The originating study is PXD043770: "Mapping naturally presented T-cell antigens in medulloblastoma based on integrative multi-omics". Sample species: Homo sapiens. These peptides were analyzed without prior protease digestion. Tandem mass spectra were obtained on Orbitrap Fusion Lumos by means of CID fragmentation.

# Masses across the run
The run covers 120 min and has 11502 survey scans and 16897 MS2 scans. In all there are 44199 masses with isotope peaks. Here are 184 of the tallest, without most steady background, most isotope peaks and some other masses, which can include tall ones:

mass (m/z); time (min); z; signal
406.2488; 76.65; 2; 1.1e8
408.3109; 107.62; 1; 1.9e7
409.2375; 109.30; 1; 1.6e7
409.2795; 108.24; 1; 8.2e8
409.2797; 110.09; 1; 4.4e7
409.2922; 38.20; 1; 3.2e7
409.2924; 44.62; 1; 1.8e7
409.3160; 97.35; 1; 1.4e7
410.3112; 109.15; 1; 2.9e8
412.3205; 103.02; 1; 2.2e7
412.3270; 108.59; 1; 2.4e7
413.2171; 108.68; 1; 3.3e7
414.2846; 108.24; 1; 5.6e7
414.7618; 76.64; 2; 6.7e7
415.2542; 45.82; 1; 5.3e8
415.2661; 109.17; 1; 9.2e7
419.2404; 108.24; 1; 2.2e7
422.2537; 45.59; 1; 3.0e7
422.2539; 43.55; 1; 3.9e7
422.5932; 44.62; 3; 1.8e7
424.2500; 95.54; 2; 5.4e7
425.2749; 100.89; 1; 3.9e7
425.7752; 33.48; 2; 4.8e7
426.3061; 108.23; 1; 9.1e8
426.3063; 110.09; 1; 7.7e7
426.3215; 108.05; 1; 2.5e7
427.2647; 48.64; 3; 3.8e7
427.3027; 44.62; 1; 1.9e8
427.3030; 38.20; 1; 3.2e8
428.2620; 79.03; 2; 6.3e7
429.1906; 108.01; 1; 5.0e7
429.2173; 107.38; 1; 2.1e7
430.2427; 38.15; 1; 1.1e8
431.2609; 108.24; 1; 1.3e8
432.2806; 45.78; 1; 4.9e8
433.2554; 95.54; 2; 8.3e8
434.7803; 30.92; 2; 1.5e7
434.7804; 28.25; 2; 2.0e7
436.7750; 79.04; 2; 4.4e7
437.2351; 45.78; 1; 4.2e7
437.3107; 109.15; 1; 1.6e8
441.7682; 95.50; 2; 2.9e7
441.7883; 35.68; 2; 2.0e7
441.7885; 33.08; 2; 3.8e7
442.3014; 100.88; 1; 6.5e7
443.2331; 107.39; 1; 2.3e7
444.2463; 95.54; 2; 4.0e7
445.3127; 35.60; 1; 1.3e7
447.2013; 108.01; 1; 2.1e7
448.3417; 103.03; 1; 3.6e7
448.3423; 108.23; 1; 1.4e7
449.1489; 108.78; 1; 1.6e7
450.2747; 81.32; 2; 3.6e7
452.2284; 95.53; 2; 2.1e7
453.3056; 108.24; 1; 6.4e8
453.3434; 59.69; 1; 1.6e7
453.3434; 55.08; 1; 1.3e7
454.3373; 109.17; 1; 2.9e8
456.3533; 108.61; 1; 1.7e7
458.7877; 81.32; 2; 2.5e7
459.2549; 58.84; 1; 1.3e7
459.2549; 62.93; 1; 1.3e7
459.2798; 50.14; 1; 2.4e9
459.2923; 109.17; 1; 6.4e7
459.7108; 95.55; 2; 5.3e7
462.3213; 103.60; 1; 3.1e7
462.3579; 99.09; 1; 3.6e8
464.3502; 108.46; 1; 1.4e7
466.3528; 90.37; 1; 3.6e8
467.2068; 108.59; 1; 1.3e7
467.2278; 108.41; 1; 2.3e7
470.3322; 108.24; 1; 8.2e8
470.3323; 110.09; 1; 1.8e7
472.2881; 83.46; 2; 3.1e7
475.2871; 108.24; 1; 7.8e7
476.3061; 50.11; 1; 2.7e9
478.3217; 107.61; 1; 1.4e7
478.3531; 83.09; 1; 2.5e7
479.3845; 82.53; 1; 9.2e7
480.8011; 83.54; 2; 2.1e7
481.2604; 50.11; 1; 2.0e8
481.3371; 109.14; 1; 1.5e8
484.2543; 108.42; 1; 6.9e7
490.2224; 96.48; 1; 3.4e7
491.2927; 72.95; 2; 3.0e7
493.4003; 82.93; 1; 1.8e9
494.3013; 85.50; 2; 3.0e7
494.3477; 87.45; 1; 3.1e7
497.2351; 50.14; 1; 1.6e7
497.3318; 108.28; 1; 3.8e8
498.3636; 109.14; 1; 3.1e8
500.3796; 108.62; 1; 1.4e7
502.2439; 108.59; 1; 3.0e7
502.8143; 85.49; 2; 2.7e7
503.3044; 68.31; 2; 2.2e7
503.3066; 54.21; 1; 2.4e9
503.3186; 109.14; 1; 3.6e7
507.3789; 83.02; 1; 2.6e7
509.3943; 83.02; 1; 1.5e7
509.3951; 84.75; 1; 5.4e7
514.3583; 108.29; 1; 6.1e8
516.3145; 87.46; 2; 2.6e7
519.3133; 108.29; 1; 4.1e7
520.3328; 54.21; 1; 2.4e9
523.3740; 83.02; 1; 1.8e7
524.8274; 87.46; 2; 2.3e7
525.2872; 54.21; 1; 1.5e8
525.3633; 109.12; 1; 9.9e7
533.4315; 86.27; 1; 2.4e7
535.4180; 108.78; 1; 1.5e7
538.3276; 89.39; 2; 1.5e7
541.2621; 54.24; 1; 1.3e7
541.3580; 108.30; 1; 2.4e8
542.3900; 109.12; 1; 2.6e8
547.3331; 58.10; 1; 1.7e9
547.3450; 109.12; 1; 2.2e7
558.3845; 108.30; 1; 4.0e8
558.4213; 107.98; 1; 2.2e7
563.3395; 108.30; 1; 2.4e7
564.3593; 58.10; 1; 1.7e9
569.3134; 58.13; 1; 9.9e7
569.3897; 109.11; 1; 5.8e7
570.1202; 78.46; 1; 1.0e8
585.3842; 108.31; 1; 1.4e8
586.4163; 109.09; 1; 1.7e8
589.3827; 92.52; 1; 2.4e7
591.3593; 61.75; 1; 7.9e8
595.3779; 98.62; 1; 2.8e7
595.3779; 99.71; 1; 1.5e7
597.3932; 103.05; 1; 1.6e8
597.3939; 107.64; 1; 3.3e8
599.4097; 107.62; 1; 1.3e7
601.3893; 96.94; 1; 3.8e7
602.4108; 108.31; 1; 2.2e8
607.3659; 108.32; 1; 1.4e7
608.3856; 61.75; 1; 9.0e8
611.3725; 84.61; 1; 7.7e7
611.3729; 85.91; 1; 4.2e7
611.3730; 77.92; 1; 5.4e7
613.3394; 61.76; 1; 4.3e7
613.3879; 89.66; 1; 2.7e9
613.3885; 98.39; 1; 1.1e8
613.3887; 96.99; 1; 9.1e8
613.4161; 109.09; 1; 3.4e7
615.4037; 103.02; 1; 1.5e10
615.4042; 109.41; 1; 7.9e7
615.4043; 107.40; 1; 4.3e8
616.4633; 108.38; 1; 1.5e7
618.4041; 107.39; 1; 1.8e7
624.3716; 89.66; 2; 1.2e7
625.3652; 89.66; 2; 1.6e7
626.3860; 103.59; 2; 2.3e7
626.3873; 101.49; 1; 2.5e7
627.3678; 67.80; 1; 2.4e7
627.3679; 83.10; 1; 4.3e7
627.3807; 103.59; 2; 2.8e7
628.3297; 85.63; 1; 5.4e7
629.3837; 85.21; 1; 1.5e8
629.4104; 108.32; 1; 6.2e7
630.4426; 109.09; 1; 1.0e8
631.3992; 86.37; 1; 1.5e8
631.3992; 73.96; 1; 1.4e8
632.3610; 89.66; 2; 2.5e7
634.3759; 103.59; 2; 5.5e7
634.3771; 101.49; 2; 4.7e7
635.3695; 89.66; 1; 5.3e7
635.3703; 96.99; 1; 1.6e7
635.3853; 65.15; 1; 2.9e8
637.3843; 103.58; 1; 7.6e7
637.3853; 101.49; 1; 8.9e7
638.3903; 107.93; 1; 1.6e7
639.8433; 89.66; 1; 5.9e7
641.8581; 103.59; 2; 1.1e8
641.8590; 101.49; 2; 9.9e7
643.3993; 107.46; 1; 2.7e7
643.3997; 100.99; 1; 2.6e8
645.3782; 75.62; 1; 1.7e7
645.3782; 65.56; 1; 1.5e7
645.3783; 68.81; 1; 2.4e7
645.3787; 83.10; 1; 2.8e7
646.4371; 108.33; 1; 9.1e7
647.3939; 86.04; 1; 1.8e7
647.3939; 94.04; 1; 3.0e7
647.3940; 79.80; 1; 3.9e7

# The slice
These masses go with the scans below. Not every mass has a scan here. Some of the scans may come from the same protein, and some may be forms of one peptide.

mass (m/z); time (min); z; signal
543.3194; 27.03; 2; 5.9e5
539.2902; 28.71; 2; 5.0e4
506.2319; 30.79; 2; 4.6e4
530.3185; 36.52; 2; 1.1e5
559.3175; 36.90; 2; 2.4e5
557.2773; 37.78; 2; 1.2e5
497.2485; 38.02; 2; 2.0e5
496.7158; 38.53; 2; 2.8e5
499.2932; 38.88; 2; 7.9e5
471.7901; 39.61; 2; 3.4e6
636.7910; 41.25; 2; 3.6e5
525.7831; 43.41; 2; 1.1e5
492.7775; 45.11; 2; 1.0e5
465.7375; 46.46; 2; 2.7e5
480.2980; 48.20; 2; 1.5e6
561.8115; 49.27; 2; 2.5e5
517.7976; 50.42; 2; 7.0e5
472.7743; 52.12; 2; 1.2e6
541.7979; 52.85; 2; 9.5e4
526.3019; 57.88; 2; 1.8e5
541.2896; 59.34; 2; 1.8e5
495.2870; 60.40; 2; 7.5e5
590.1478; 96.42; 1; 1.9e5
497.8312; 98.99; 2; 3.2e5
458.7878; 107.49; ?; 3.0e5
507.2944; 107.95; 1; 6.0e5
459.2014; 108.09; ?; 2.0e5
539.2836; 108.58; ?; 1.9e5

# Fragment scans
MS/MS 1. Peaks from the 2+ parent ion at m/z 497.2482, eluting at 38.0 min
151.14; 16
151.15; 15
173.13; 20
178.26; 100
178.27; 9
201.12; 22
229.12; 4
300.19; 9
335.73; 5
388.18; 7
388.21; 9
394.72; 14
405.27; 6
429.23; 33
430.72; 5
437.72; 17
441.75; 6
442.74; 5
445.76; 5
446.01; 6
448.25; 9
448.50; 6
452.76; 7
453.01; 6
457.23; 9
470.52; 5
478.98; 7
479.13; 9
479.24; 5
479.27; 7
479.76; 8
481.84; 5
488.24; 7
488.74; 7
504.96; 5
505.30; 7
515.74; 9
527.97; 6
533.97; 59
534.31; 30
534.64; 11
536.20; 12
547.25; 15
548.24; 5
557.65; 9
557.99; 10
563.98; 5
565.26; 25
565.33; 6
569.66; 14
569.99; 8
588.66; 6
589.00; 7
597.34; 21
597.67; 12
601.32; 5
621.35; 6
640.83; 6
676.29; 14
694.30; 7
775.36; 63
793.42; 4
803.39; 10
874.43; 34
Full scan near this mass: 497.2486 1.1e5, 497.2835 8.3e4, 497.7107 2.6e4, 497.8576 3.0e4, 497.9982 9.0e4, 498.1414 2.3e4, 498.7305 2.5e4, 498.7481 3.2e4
Rank 1: TVVEPYNAT (99%)
From: Tubulin beta chain (TUBB, P07437) (or a close relative)
Annotated peaks: 775.36 (y7-H2O); 874.43 (b8); 429.23 (b4); 565.26 (y5); 201.12 (b2); 173.13 (a2); 547.25 (y5-H2O); 676.29 (y6-H2O); 803.39 (b7); 300.19 (b3); 488.74 (precursor-H2O^2+ isotope); 694.30 (y6); 488.24 (precursor-H2O^2+); 548.24 (y5-NH3)

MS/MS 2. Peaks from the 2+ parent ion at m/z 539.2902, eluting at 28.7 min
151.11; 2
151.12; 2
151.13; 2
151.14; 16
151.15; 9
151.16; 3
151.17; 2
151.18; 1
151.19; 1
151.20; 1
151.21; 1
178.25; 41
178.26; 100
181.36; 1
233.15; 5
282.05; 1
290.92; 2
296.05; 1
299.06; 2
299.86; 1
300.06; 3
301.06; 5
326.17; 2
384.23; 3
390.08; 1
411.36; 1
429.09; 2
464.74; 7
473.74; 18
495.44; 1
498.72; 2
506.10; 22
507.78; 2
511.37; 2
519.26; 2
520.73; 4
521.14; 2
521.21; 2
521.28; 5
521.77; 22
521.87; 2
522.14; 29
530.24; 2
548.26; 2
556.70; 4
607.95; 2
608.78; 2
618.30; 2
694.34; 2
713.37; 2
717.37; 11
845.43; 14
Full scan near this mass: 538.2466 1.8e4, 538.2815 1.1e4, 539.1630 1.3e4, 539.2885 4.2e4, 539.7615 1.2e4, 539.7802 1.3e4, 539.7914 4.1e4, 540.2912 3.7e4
Rank 1: RQVSM[+15.9949]VQTL (99%)
From: Rho family-interacting cell polarization regulator 2 (RIPOR2, Q9Y4F9)
Annotated peaks: 473.74 (b8^2+); 845.43 (b7); 717.37 (b6); 464.74 (b8-H2O^2+); 233.15 (y2); 384.23 (b3); 618.30 (b5); 694.34 (y6)

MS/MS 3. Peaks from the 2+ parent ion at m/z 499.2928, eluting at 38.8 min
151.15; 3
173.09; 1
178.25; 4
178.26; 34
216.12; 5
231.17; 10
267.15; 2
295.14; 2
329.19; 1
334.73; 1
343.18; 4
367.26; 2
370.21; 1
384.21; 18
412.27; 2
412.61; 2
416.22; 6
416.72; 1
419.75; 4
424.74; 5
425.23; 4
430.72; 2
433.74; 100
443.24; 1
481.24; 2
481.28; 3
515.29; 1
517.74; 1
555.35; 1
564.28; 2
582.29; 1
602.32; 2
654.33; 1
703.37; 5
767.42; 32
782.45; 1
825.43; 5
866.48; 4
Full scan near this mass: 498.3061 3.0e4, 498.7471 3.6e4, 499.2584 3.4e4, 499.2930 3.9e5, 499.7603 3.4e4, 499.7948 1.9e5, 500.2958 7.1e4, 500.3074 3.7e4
Rank 1: RQASPNIVI (99%)
From: Ras-related protein Rab-5A (RAB5A, P20339) (or a close relative)
Annotated peaks: 433.74 (b8^2+); 767.42 (b7); 384.21 (b7^2+); 231.17 (y2); 424.74 (b8-H2O^2+); 866.48 (b8); 443.24 (b4); 555.35 (y5); 654.33 (b6)

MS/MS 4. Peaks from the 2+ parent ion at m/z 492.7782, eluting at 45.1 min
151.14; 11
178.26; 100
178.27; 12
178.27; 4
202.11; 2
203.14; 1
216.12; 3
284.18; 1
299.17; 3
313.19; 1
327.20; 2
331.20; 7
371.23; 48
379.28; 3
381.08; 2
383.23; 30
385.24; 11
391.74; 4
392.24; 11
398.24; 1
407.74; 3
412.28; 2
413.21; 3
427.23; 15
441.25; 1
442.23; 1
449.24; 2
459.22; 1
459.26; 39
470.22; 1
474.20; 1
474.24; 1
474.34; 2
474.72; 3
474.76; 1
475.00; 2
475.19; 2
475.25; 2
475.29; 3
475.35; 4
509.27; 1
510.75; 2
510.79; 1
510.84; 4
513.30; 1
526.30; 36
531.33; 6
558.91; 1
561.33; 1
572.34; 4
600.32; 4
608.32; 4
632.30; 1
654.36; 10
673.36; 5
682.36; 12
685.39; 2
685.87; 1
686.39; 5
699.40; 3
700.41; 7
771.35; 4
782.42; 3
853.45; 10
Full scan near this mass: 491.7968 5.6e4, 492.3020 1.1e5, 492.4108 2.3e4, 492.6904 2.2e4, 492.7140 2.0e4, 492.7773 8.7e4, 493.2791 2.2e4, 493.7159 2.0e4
Rank 1: VQNAIQQAI (98%)
From: PALM2-AKAP2 fusion protein (PALM2AKAP2, Q9Y2D5)
Annotated peaks: 459.26 (y4); 526.30 (b5); 427.23 (int(QNAI)); 853.45 (b8); 654.36 (b6); 331.20 (y3); 572.34 (y5); 413.21 (b4); 782.42 (b7); 299.17 (int(NAI)); 509.27 (b5-NH3); 313.19 (y3-H2O); 203.14 (y2); 442.23 (y4-NH3); 441.25 (y4-H2O)

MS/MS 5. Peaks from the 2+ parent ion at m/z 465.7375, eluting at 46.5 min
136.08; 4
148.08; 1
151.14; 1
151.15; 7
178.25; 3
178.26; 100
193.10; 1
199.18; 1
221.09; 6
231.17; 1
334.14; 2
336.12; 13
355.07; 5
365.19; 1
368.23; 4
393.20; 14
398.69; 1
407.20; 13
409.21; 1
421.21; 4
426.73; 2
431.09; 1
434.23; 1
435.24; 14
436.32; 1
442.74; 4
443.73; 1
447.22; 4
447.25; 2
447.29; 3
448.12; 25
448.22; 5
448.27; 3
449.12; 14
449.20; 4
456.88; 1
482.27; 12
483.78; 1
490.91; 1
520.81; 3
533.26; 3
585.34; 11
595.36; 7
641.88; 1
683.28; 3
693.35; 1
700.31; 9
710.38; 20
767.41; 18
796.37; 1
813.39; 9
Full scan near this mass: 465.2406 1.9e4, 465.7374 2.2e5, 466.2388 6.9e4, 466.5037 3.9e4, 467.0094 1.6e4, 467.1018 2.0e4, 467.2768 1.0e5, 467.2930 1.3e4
Rank 1: YGDLNHLV (99%)
From: Tubulin beta chain (TUBB, P07437) (or a close relative)
Annotated peaks: 710.38 (y6); 767.41 (y7); 407.20 (b7^2+); 336.12 (b3); 482.27 (y4); 700.31 (b6); 813.39 (b7); 595.36 (y5); 221.09 (b2); 368.23 (y3); 136.08 (imm. Y); 421.21 (a4); 449.20 (b4); 683.28 (b6-NH3); 231.17 (y2); 398.69 (b7-NH3^2+); 193.10 (a2); 365.19 (int(LNH)); 796.37 (b7-NH3); 693.35 (y6-NH3)

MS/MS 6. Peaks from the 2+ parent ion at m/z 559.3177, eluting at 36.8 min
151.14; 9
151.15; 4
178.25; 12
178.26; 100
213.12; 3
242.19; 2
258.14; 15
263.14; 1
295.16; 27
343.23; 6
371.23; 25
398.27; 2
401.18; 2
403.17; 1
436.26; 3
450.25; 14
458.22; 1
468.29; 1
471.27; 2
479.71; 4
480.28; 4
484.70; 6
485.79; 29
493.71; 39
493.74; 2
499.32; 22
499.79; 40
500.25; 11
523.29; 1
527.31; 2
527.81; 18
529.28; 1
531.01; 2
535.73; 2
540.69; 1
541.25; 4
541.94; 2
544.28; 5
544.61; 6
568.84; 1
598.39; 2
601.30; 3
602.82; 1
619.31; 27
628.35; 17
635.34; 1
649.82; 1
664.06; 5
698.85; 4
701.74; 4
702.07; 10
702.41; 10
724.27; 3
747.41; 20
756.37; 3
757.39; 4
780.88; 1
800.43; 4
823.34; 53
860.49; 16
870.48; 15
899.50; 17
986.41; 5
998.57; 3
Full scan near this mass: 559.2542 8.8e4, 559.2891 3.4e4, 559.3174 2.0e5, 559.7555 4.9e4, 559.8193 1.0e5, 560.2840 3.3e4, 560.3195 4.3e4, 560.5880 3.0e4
Rank 1: TGVLKPGM[+15.9949]VVT (98%)
From: Elongation factor 1-alpha 1 (EEF1A1, P68104) (or a close relative)
Annotated peaks: 499.79 (b10^2+); 619.31 (y6); 371.23 (b4); 499.32 (b5); 747.41 (y7); 899.50 (b9); 860.49 (y8); 258.14 (b3); 450.25 (b9^2+); 500.25 (int(PGM[+15.9949]VV)); 343.23 (a4); 800.43 (b8); 480.28 (y9^2+); 601.30 (y6-H2O); 998.57 (b10); 398.27 (int(GVLK)); 471.27 (y9-H2O^2+); 401.18 (int(PGM[+15.9949]V))

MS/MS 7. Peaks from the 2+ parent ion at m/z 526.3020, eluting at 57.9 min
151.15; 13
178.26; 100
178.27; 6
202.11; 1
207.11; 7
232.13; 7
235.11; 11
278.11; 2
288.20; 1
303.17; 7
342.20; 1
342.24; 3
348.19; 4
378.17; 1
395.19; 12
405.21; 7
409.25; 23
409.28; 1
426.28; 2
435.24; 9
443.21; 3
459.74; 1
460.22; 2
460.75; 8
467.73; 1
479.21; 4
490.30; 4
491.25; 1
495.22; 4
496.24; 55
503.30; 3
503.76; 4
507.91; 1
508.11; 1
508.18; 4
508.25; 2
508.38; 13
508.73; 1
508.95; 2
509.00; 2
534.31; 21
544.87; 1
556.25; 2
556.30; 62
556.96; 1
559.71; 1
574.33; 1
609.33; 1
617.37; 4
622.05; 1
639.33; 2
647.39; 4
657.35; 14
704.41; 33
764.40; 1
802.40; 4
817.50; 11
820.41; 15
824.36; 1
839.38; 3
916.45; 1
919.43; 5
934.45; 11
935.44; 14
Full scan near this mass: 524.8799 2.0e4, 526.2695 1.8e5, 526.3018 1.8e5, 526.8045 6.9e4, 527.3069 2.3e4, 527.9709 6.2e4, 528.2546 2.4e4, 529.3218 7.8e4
Rank 1: YAIGLVM[+15.9949]RL (99%)
From: Very-long-chain (3R)-3-hydroxyacyl-CoA dehydratase 4 (HACD4, Q5VWC8)
Annotated peaks: 704.41 (y6); 409.25 (y7^2+); 534.31 (y4); 235.11 (b2); 817.50 (y7); 435.24 (y3); 460.75 (b8^2+); 405.21 (b4); 207.11 (a2); 348.19 (b3); 647.39 (y5); 617.37 (b6); 288.20 (y2); 764.40 (b7)
Probably mixed in: IVDDITYNV, 2+, precursor 526.27. Ions: 232.13 (y2); 395.19 (y3); 443.21 (b4); 496.24 (y4); 556.30 (b5); 609.33 (y5); 657.35 (b6); 820.41 (b7); 839.38 (y7); 934.45 (b8)

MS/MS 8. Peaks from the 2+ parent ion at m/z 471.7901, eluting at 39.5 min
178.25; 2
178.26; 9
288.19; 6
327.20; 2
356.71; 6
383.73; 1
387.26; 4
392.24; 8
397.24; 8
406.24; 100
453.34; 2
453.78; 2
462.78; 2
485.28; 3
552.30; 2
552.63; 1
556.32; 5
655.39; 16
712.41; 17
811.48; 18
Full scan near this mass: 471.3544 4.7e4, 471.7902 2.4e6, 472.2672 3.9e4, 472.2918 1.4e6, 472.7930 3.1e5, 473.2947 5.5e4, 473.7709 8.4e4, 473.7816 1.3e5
Rank 1: RQTVAVGVI (99%)
From: Elongation factor 1-alpha 1 (EEF1A1, P68104) (or a close relative)
Annotated peaks: 406.24 (b8^2+); 811.48 (b8); 712.41 (b7); 655.39 (b6); 397.24 (b8-H2O^2+); 356.71 (b7^2+); 288.19 (y3); 556.32 (b5); 387.26 (y4); 485.28 (b4); 462.78 (precursor-H2O^2+); 327.20 (int(VAVG))

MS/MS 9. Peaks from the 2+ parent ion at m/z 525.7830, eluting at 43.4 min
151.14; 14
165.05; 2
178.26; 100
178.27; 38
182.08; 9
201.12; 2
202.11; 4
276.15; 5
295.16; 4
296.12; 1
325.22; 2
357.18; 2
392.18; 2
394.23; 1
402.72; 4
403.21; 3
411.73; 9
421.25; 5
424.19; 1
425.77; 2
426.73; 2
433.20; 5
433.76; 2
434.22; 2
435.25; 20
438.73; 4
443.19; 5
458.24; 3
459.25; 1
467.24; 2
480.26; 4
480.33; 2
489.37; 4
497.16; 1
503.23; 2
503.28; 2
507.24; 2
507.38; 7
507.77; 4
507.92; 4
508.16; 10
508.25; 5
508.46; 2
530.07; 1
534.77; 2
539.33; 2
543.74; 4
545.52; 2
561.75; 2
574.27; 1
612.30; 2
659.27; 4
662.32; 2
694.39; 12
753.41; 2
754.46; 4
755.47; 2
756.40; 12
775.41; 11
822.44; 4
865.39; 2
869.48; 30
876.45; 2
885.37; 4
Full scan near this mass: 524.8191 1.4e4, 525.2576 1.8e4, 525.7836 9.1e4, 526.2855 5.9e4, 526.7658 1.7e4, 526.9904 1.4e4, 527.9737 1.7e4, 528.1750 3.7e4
Rank 1: DLQGSRVLY (99%)
From: LLGL scribble cell polarity complex component 2 (LLGL2, Q6P1M3)
Annotated peaks: 869.48 (b8); 435.25 (b8^2+); 694.39 (y6); 756.40 (b7); 411.73 (y7^2+); 182.08 (y1); 402.72 (y7-H2O^2+); 295.16 (y2); 822.44 (y7); 403.21 (y7-NH3^2+); 201.12 (a2); 357.18 (b3); 426.73 (b8-NH3^2+); 394.23 (y3)

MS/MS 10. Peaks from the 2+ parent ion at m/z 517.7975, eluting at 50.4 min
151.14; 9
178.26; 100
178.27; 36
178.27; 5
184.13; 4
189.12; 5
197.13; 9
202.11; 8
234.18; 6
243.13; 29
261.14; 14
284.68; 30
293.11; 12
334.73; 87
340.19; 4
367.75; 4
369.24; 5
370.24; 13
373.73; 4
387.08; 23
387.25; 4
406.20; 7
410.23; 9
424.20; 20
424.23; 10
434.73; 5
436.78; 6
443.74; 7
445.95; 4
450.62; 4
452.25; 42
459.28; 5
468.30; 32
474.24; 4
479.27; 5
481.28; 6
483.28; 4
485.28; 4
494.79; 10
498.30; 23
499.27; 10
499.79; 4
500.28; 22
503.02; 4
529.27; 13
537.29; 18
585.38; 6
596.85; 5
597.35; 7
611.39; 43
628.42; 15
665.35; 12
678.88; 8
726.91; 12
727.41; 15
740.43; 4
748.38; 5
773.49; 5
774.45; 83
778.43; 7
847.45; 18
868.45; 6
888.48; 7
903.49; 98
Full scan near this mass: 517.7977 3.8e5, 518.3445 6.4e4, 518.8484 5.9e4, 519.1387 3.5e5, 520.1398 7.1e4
Rank 1: KQLQLYEI (99%)
From: Tyrosine-protein phosphatase non-receptor type 12 (PTPN12, Q05209)
Annotated peaks: 903.49 (b7); 774.45 (b6); 611.39 (b5); 452.25 (b7^2+); 243.13 (y2-H2O); 498.30 (b4); 537.29 (y4); 261.14 (y2); 370.24 (b3); 293.11 (int(YE)); 665.35 (y5); 406.20 (y3-H2O); 443.74 (b7-NH3^2+); 888.48 (y7-H2O); 778.43 (y6); 481.28 (b4-NH3)

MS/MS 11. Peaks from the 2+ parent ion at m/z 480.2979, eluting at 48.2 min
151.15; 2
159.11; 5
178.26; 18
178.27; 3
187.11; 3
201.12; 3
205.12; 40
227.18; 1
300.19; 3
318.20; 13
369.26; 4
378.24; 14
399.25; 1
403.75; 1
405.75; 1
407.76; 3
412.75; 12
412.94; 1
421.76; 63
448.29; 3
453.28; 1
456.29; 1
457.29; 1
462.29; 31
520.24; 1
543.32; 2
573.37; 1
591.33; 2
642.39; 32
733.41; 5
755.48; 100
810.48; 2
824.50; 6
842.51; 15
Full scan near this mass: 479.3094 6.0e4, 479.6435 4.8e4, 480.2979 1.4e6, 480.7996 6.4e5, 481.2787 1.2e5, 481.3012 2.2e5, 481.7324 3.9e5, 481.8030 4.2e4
Rank 1: RVISSVISV (99%)
From: Adhesion G protein-coupled receptor L4 (ADGRL4, Q9HBW9)
Annotated peaks: 755.48 (b7); 421.76 (b8^2+); 205.12 (y2); 642.39 (b6); 842.51 (b8); 378.24 (b7^2+); 318.20 (y3); 412.75 (b8-H2O^2+); 824.50 (b8-H2O); 369.26 (b3); 201.12 (int(IS)); 187.11 (y2-H2O); 300.19 (y3-H2O); 591.33 (y6); 543.32 (b5); 456.29 (b4)

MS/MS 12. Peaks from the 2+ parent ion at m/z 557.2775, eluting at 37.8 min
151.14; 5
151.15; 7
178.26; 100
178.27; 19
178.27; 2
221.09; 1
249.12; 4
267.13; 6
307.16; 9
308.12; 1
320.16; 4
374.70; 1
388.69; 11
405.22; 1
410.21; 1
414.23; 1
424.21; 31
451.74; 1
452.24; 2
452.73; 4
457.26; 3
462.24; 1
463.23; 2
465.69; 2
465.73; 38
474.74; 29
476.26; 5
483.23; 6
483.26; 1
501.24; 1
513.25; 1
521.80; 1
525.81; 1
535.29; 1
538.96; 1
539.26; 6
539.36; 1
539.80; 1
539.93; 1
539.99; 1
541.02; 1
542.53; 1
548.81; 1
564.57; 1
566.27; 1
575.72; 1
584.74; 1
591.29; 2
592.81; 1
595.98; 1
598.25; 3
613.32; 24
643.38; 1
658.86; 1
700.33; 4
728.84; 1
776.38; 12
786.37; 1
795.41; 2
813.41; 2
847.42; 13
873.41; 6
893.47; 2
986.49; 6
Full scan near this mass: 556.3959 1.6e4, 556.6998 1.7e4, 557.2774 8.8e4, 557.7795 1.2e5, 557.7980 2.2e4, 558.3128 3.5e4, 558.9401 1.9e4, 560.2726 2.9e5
Rank 1: RTFAHYATF (99%)
From: Ficolin-3 (FCN3, O75636)
Annotated peaks: 465.73 (b8-H2O^2+); 424.21 (b7^2+); 474.74 (b8^2+); 613.32 (b5); 847.42 (b7); 776.38 (b6); 388.69 (b6^2+); 307.16 (b5^2+); 267.13 (y2); 483.23 (y4-H2O); 476.26 (b4); 320.16 (y3-H2O); 249.12 (y2-H2O); 405.22 (b3); 501.24 (y4)

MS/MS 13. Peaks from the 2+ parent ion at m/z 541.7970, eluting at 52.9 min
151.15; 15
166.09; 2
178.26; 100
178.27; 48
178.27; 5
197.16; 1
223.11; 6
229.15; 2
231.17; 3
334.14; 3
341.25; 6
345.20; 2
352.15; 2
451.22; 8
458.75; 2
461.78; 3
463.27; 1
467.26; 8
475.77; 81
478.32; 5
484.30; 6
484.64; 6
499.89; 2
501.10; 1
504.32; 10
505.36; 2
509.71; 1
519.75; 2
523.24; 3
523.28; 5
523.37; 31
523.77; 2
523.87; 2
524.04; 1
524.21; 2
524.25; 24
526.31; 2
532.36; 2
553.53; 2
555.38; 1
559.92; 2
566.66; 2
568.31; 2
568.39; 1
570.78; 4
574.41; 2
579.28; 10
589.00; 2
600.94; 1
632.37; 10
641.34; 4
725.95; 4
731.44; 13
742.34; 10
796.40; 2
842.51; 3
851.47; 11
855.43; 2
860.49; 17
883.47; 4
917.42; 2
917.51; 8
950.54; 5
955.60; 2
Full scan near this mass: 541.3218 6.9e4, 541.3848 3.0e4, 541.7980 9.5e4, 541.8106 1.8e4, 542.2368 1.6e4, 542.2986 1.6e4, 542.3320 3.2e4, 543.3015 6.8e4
Rank 1: KVLYQVEGF (99%)
From: Unconventional myosin-Ib (MYO1B, O43795)
Annotated peaks: 860.49 (b7); 731.44 (b6); 504.32 (b4); 632.37 (b5); 579.28 (y5); 742.34 (y6); 451.22 (y4); 917.51 (b8); 341.25 (b3); 223.11 (y2); 334.14 (y3-H2O); 166.09 (y1); 352.15 (y3); 855.43 (y7)
Probably mixed in: RQLQDPLVI, 2+, precursor 541.32. Ions: 231.17 (y2); 526.31 (b4); 641.34 (b5); 851.47 (b7); 950.54 (b8)

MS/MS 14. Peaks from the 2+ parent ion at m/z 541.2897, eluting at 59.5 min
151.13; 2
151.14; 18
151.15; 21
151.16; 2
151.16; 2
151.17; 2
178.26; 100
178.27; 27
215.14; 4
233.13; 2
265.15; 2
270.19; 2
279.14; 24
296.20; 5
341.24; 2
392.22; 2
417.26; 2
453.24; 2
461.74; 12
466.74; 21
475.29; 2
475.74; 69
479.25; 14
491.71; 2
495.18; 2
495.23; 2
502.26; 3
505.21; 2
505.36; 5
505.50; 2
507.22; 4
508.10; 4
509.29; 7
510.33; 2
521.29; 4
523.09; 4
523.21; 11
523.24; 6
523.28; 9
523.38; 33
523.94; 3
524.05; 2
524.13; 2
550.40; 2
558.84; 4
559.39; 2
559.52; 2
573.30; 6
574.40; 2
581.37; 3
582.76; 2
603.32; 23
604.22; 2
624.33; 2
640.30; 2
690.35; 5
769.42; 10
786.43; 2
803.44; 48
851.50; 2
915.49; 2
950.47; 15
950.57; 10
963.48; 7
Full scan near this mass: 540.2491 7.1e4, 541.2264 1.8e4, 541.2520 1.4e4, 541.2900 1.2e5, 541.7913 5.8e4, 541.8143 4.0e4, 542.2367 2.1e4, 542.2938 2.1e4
Rank 1: RIFGESIM[+15.9949]I (99%)
From: Nucleoporin NUP35 (NUP35, Q8NFH5)
Annotated peaks: 475.74 (b8^2+); 803.44 (b7); 279.14 (y2); 603.32 (b5); 466.74 (b8-H2O^2+); 950.47 (b8); 479.25 (y4); 509.29 (precursor-CH4SO^2+); 690.35 (b6); 215.14 (y2-CH4SO); 417.26 (b3); 392.22 (y3); 270.19 (b2)

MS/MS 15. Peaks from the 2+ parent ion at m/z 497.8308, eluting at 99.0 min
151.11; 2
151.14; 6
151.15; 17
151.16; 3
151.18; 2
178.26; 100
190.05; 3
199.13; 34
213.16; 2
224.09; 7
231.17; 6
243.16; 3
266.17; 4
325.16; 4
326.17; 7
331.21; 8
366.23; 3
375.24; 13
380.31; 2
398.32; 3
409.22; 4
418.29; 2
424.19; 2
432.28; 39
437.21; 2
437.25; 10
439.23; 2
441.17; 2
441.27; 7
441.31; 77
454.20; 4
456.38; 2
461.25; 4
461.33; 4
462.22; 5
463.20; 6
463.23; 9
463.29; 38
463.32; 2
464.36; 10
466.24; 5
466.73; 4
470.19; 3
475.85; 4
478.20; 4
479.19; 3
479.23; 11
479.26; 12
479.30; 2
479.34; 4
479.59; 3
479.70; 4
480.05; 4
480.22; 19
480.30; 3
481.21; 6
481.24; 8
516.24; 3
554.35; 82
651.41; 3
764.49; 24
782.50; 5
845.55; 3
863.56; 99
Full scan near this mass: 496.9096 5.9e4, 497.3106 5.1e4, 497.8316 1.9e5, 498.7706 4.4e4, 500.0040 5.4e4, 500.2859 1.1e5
Rank 1: VILDLPLVI (99%)
From: Thioredoxin-interacting protein (TXNIP, Q9H3M7)
Annotated peaks: 863.56 (b8); 554.35 (b5); 441.31 (y4); 764.49 (b7); 326.17 (int(DLP)); 441.27 (b4); 231.17 (y2); 782.50 (y7); 651.41 (b6); 845.55 (b8-H2O); 213.16 (b2)

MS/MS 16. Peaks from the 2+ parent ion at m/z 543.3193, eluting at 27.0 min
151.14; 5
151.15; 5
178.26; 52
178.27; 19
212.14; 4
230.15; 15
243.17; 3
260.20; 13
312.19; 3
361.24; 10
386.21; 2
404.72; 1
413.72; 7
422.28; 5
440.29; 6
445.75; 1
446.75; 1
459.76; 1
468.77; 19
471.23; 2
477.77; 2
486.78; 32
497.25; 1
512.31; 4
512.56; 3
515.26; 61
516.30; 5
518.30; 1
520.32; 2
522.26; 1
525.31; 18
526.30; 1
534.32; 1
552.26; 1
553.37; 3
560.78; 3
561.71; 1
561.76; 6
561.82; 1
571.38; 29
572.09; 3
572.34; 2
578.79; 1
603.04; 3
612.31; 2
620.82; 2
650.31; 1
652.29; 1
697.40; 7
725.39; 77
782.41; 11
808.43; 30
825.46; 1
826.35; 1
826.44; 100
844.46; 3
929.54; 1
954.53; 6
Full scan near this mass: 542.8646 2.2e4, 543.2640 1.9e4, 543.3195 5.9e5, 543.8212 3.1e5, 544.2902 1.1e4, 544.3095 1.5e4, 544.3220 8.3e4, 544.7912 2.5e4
Rank 1: RQTEPLTKL (99%)
From: Laminin subunit gamma-3 (LAMC3, Q9Y6N6)
Annotated peaks: 826.44 (b7); 725.39 (b6); 515.26 (b4); 808.43 (b7-H2O); 571.38 (y5); 468.77 (b8-H2O^2+); 230.15 (int(TK)); 260.20 (y2); 361.24 (y3); 697.40 (a6); 413.72 (b7^2+); 440.29 (int(PLTK)); 954.53 (b8); 212.14 (int(TK-H2O)); 243.17 (y2-NH3); 553.37 (y5-H2O); 312.19 (int(PLT)); 612.31 (b5); 477.77 (b8^2+); 386.21 (b3); 534.32 (precursor-H2O^2+); 497.25 (b4-H2O); 404.72 (b7-H2O^2+)

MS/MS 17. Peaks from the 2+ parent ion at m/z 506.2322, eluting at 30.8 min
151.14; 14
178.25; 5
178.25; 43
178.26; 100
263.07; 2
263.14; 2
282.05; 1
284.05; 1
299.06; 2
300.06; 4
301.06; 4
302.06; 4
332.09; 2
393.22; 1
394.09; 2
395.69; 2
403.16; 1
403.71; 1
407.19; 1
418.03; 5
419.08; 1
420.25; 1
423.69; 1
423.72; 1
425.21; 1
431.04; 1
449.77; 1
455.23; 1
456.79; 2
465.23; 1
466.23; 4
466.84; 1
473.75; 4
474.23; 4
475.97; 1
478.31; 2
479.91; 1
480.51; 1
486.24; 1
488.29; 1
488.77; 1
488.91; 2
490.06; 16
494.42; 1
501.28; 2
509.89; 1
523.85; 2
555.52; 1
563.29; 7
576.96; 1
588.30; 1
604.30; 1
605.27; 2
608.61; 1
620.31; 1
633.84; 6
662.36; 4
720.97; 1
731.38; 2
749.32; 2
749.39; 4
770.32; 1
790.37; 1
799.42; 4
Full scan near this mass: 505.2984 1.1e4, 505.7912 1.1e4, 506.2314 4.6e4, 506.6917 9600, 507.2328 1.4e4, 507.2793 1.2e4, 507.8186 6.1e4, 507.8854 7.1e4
Rank 1: M[+15.9949]DSVRSGPF (90%)
From: Tubulin beta chain (TUBB, P07437) (or a close relative)
Annotated peaks: 563.29 (y5); 749.39 (y7); 474.23 (precursor-CH4SO^2+); 662.36 (y6); 263.14 (y2); 263.07 (b2); 731.38 (y7-H2O); 749.32 (b7); 332.09 (b3-H2O); 605.27 (b5); 407.19 (y4); 423.69 (b8^2+)

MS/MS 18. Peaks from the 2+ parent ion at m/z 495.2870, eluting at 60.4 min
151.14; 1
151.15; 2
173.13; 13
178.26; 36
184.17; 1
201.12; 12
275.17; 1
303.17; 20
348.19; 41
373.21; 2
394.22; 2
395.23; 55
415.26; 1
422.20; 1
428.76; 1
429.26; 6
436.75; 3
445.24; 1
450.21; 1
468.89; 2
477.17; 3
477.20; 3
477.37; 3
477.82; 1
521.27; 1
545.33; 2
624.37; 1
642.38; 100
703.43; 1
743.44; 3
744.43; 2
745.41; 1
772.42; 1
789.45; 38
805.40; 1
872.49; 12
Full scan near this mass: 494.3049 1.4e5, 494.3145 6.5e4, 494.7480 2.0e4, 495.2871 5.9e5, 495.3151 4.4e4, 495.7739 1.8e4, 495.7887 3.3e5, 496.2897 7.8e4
Rank 1: SLFPGKLEV (99%)
From: Protein flightless-1 homolog (FLII, Q13045)
Annotated peaks: 642.38 (y6); 395.23 (y7^2+); 348.19 (b3); 789.45 (y7); 173.13 (a2); 201.12 (b2); 872.49 (b8); 436.75 (b8^2+); 743.44 (b7); 545.33 (y5); 624.37 (y6-H2O); 772.42 (y7-NH3); 445.24 (b4)

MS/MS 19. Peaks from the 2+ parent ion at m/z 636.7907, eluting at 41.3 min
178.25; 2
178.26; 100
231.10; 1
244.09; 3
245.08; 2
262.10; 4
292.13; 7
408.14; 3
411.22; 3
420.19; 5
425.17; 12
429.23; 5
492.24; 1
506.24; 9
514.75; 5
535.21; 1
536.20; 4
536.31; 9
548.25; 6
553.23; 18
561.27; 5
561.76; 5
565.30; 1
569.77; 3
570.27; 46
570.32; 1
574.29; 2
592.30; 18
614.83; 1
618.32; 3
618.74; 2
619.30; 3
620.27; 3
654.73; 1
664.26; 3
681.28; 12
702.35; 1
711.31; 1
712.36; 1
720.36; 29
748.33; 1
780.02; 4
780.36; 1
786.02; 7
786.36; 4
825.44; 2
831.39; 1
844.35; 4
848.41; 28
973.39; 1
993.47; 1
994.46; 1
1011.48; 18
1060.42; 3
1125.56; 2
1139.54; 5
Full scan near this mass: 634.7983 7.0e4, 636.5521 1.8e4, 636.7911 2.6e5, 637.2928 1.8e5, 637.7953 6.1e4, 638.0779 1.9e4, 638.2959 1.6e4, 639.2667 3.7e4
Rank 1: LVSEYQQYQD (99%)
From: Tubulin beta chain (TUBB, P07437) (or a close relative)
Annotated peaks: 720.36 (b6); 848.41 (b7); 1011.48 (b8); 592.30 (b5); 553.23 (y4); 425.17 (y3); 681.28 (y5); 292.13 (int(YQ)); 548.25 (int(QQYQ)); 1139.54 (b9); 420.19 (int(YQQ)); 429.23 (b4); 844.35 (y6); 262.10 (y2); 536.20 (y4-NH3); 244.09 (y2-H2O); 408.14 (y3-NH3); 411.22 (b4-H2O); 664.26 (y5-NH3); 1060.42 (y8); 245.08 (y2-NH3); 574.29 (b5-H2O); 994.46 (b8-NH3); 973.39 (y7); 831.39 (b7-NH3); 993.47 (b8-H2O); 535.21 (y4-H2O); 702.35 (b6-H2O)

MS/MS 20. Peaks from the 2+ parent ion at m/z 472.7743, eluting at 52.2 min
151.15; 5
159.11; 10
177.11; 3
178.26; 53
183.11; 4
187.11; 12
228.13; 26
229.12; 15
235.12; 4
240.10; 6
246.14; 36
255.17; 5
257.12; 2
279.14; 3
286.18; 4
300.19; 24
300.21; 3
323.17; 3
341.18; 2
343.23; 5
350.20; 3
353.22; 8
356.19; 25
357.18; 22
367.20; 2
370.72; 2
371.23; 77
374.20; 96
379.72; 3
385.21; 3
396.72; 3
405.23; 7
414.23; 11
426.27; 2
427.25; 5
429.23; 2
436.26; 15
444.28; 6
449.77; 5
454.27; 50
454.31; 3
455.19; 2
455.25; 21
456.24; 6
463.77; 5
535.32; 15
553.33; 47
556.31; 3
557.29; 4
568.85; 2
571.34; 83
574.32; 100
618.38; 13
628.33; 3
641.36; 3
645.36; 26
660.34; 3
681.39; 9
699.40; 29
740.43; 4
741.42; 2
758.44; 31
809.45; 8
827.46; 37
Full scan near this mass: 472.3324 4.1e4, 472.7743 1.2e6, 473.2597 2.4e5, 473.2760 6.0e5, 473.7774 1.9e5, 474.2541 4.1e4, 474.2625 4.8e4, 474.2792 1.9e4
Rank 1: SVLATVQQV (99%)
From: Laminin subunit gamma-3 (LAMC3, Q9Y6N6)
Annotated peaks: 574.32 (y5); 374.20 (y3); 571.34 (b6); 371.23 (b4); 454.27 (b5-H2O); 553.33 (b6-H2O); 827.46 (b8); 246.14 (y2); 758.44 (y7); 699.40 (b7); 645.36 (y6); 228.13 (y2-H2O); 356.19 (y3-H2O); 300.19 (b3); 357.18 (y3-NH3); 229.12 (y2-NH3); 187.11 (b2); 159.11 (a2); 681.39 (b7-H2O); 353.22 (b4-H2O); 809.45 (b8-H2O); 456.24 (y4-NH3); 343.23 (a4); 463.77 (precursor-H2O^2+); 740.43 (y7-H2O); 557.29 (y5-NH3); 286.18 (int(LAT)); 628.33 (y6-NH3); 556.31 (y5-H2O); 257.12 (int(QQ))

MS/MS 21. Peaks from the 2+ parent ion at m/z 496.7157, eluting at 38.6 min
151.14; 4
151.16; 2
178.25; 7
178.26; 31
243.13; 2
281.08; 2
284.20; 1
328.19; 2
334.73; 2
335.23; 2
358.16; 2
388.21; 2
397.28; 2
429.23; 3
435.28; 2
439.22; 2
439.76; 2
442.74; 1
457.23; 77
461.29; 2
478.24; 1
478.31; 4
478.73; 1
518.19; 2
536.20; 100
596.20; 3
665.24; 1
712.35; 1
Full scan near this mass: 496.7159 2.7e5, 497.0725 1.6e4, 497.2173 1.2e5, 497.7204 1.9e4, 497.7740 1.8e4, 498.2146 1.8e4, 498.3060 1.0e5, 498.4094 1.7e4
Rank 1: VDLEPGTM[+15.9949]D (90%)
From: Tubulin beta chain (TUBB, P07437) (or a close relative)
Annotated peaks: 536.20 (y5); 457.23 (b4); 429.23 (a4); 518.19 (y5-H2O); 243.13 (int(LE)); 328.19 (b3); 281.08 (y2); 439.22 (b4-H2O); 358.16 (int(DLE)); 665.24 (y6); 712.35 (b7)

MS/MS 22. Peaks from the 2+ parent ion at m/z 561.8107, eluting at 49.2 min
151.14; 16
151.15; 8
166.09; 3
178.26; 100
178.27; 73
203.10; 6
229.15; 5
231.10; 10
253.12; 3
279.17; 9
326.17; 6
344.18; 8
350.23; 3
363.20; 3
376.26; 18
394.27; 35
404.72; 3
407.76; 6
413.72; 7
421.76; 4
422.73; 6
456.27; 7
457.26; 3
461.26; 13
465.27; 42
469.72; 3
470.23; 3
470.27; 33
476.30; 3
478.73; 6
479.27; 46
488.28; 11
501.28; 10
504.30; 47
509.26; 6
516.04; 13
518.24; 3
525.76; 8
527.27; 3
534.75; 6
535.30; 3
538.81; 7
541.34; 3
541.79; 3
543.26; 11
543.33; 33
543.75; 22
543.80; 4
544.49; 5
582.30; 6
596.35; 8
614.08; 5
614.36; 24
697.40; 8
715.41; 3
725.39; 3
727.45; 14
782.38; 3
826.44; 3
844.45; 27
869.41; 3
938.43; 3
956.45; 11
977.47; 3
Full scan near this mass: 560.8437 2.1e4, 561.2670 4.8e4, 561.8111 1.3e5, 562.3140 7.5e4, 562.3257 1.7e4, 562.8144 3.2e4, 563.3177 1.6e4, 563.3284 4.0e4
Rank 1: DRTKITELF (99%)
From: Cohesin subunit SA-2 (STAG2, Q8N3U4)
Annotated peaks: 504.30 (y8^2+); 479.27 (b8^2+); 470.27 (b8-H2O^2+); 844.45 (b7); 614.36 (b5); 501.28 (b4); 279.17 (y2); 596.35 (b5-H2O); 344.18 (int(ITE)); 697.40 (b6-H2O); 413.72 (b7-H2O^2+); 509.26 (y4); 422.73 (b7^2+); 326.17 (int(ITE-H2O)); 715.41 (b6); 826.44 (b7-H2O); 166.09 (y1)

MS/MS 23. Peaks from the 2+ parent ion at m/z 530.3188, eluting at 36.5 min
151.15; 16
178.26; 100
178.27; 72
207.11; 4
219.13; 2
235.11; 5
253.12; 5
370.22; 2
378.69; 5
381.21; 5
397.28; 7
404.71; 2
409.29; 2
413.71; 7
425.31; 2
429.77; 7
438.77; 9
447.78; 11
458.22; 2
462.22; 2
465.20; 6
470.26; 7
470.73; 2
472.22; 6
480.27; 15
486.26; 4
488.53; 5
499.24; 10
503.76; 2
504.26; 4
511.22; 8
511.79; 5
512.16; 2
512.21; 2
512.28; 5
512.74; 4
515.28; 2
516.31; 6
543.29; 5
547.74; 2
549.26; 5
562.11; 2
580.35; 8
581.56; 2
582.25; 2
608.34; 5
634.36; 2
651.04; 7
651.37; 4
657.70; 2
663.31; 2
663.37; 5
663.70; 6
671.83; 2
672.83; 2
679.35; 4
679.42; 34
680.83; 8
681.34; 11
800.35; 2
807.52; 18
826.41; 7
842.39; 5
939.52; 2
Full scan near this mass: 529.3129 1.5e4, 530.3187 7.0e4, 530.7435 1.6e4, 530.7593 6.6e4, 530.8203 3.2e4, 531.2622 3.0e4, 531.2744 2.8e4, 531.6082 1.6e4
Rank 1: RVNPLVKSF (99%)
From: FERM domain-containing protein 3 (FRMD3, A2A2Y4)
Annotated peaks: 679.42 (b6); 807.52 (b7); 447.78 (b8^2+); 438.77 (b8-H2O^2+); 580.35 (b5); 235.11 (y2-H2O); 381.21 (y3); 253.12 (y2); 370.22 (b3)

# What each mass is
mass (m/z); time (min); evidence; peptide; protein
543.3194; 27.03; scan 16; RQTEPLTKL; LAMC3
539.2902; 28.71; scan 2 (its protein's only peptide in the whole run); RQVSM[+15.9949]VQTL; RIPOR2 (rests on one peptide)
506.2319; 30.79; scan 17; M[+15.9949]DSVRSGPF; TUBB (or a close relative)
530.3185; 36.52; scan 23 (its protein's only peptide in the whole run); RVNPLVKSF; FRMD3 (rests on one peptide)
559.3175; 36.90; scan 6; TGVLKPGM[+15.9949]VVT; EEF1A1 (or a close relative)
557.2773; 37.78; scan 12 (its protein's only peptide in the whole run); RTFAHYATF; FCN3 (rests on one peptide)
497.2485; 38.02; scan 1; TVVEPYNAT; TUBB (or a close relative)
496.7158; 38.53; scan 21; VDLEPGTM[+15.9949]D; TUBB (or a close relative)
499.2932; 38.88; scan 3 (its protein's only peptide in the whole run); RQASPNIVI; RAB5A (or a close relative) (rests on one peptide)
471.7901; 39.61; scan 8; RQTVAVGVI; EEF1A1 (or a close relative)
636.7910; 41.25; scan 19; LVSEYQQYQD; TUBB (or a close relative)
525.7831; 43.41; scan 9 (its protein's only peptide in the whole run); DLQGSRVLY; LLGL2 (rests on one peptide)
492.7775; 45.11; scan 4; VQNAIQQAI; PALM2AKAP2
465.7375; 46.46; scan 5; YGDLNHLV; TUBB (or a close relative)
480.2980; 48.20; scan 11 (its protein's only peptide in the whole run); RVISSVISV; ADGRL4 (rests on one peptide)
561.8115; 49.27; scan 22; DRTKITELF; STAG2
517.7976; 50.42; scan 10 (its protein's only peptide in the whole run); KQLQLYEI; PTPN12 (rests on one peptide)
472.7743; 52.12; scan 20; SVLATVQQV; LAMC3
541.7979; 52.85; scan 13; KVLYQVEGF; MYO1B
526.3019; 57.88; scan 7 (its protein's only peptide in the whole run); YAIGLVM[+15.9949]RL; HACD4 (rests on one peptide)
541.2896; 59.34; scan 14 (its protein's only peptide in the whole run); RIFGESIM[+15.9949]I; NUP35 (rests on one peptide)
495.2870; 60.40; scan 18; SLFPGKLEV; FLII
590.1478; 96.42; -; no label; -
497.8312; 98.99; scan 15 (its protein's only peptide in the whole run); VILDLPLVI; TXNIP (rests on one peptide)
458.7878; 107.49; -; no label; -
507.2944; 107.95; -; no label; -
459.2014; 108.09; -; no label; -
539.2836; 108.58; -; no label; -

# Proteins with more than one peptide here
- Scans 1, 5, 17, 19 and 21: 5 peptides of Tubulin beta chain (TUBB, P07437). These scans cover residues 66-81, 178-186, 222-229 and 418-427 of its 444 residues. Each could also come from a close relative.
- Scans 6 and 8: 2 peptides of Elongation factor 1-alpha 1 (EEF1A1, P68104). These scans cover residues 269-279 and 430-438 of its 462 residues. Each could also come from a close relative.
- Scans 16 and 20: 2 peptides of Laminin subunit gamma-3 (LAMC3, Q9Y6N6). These scans cover residues 1234-1242 and 1302-1310 of its 1575 residues.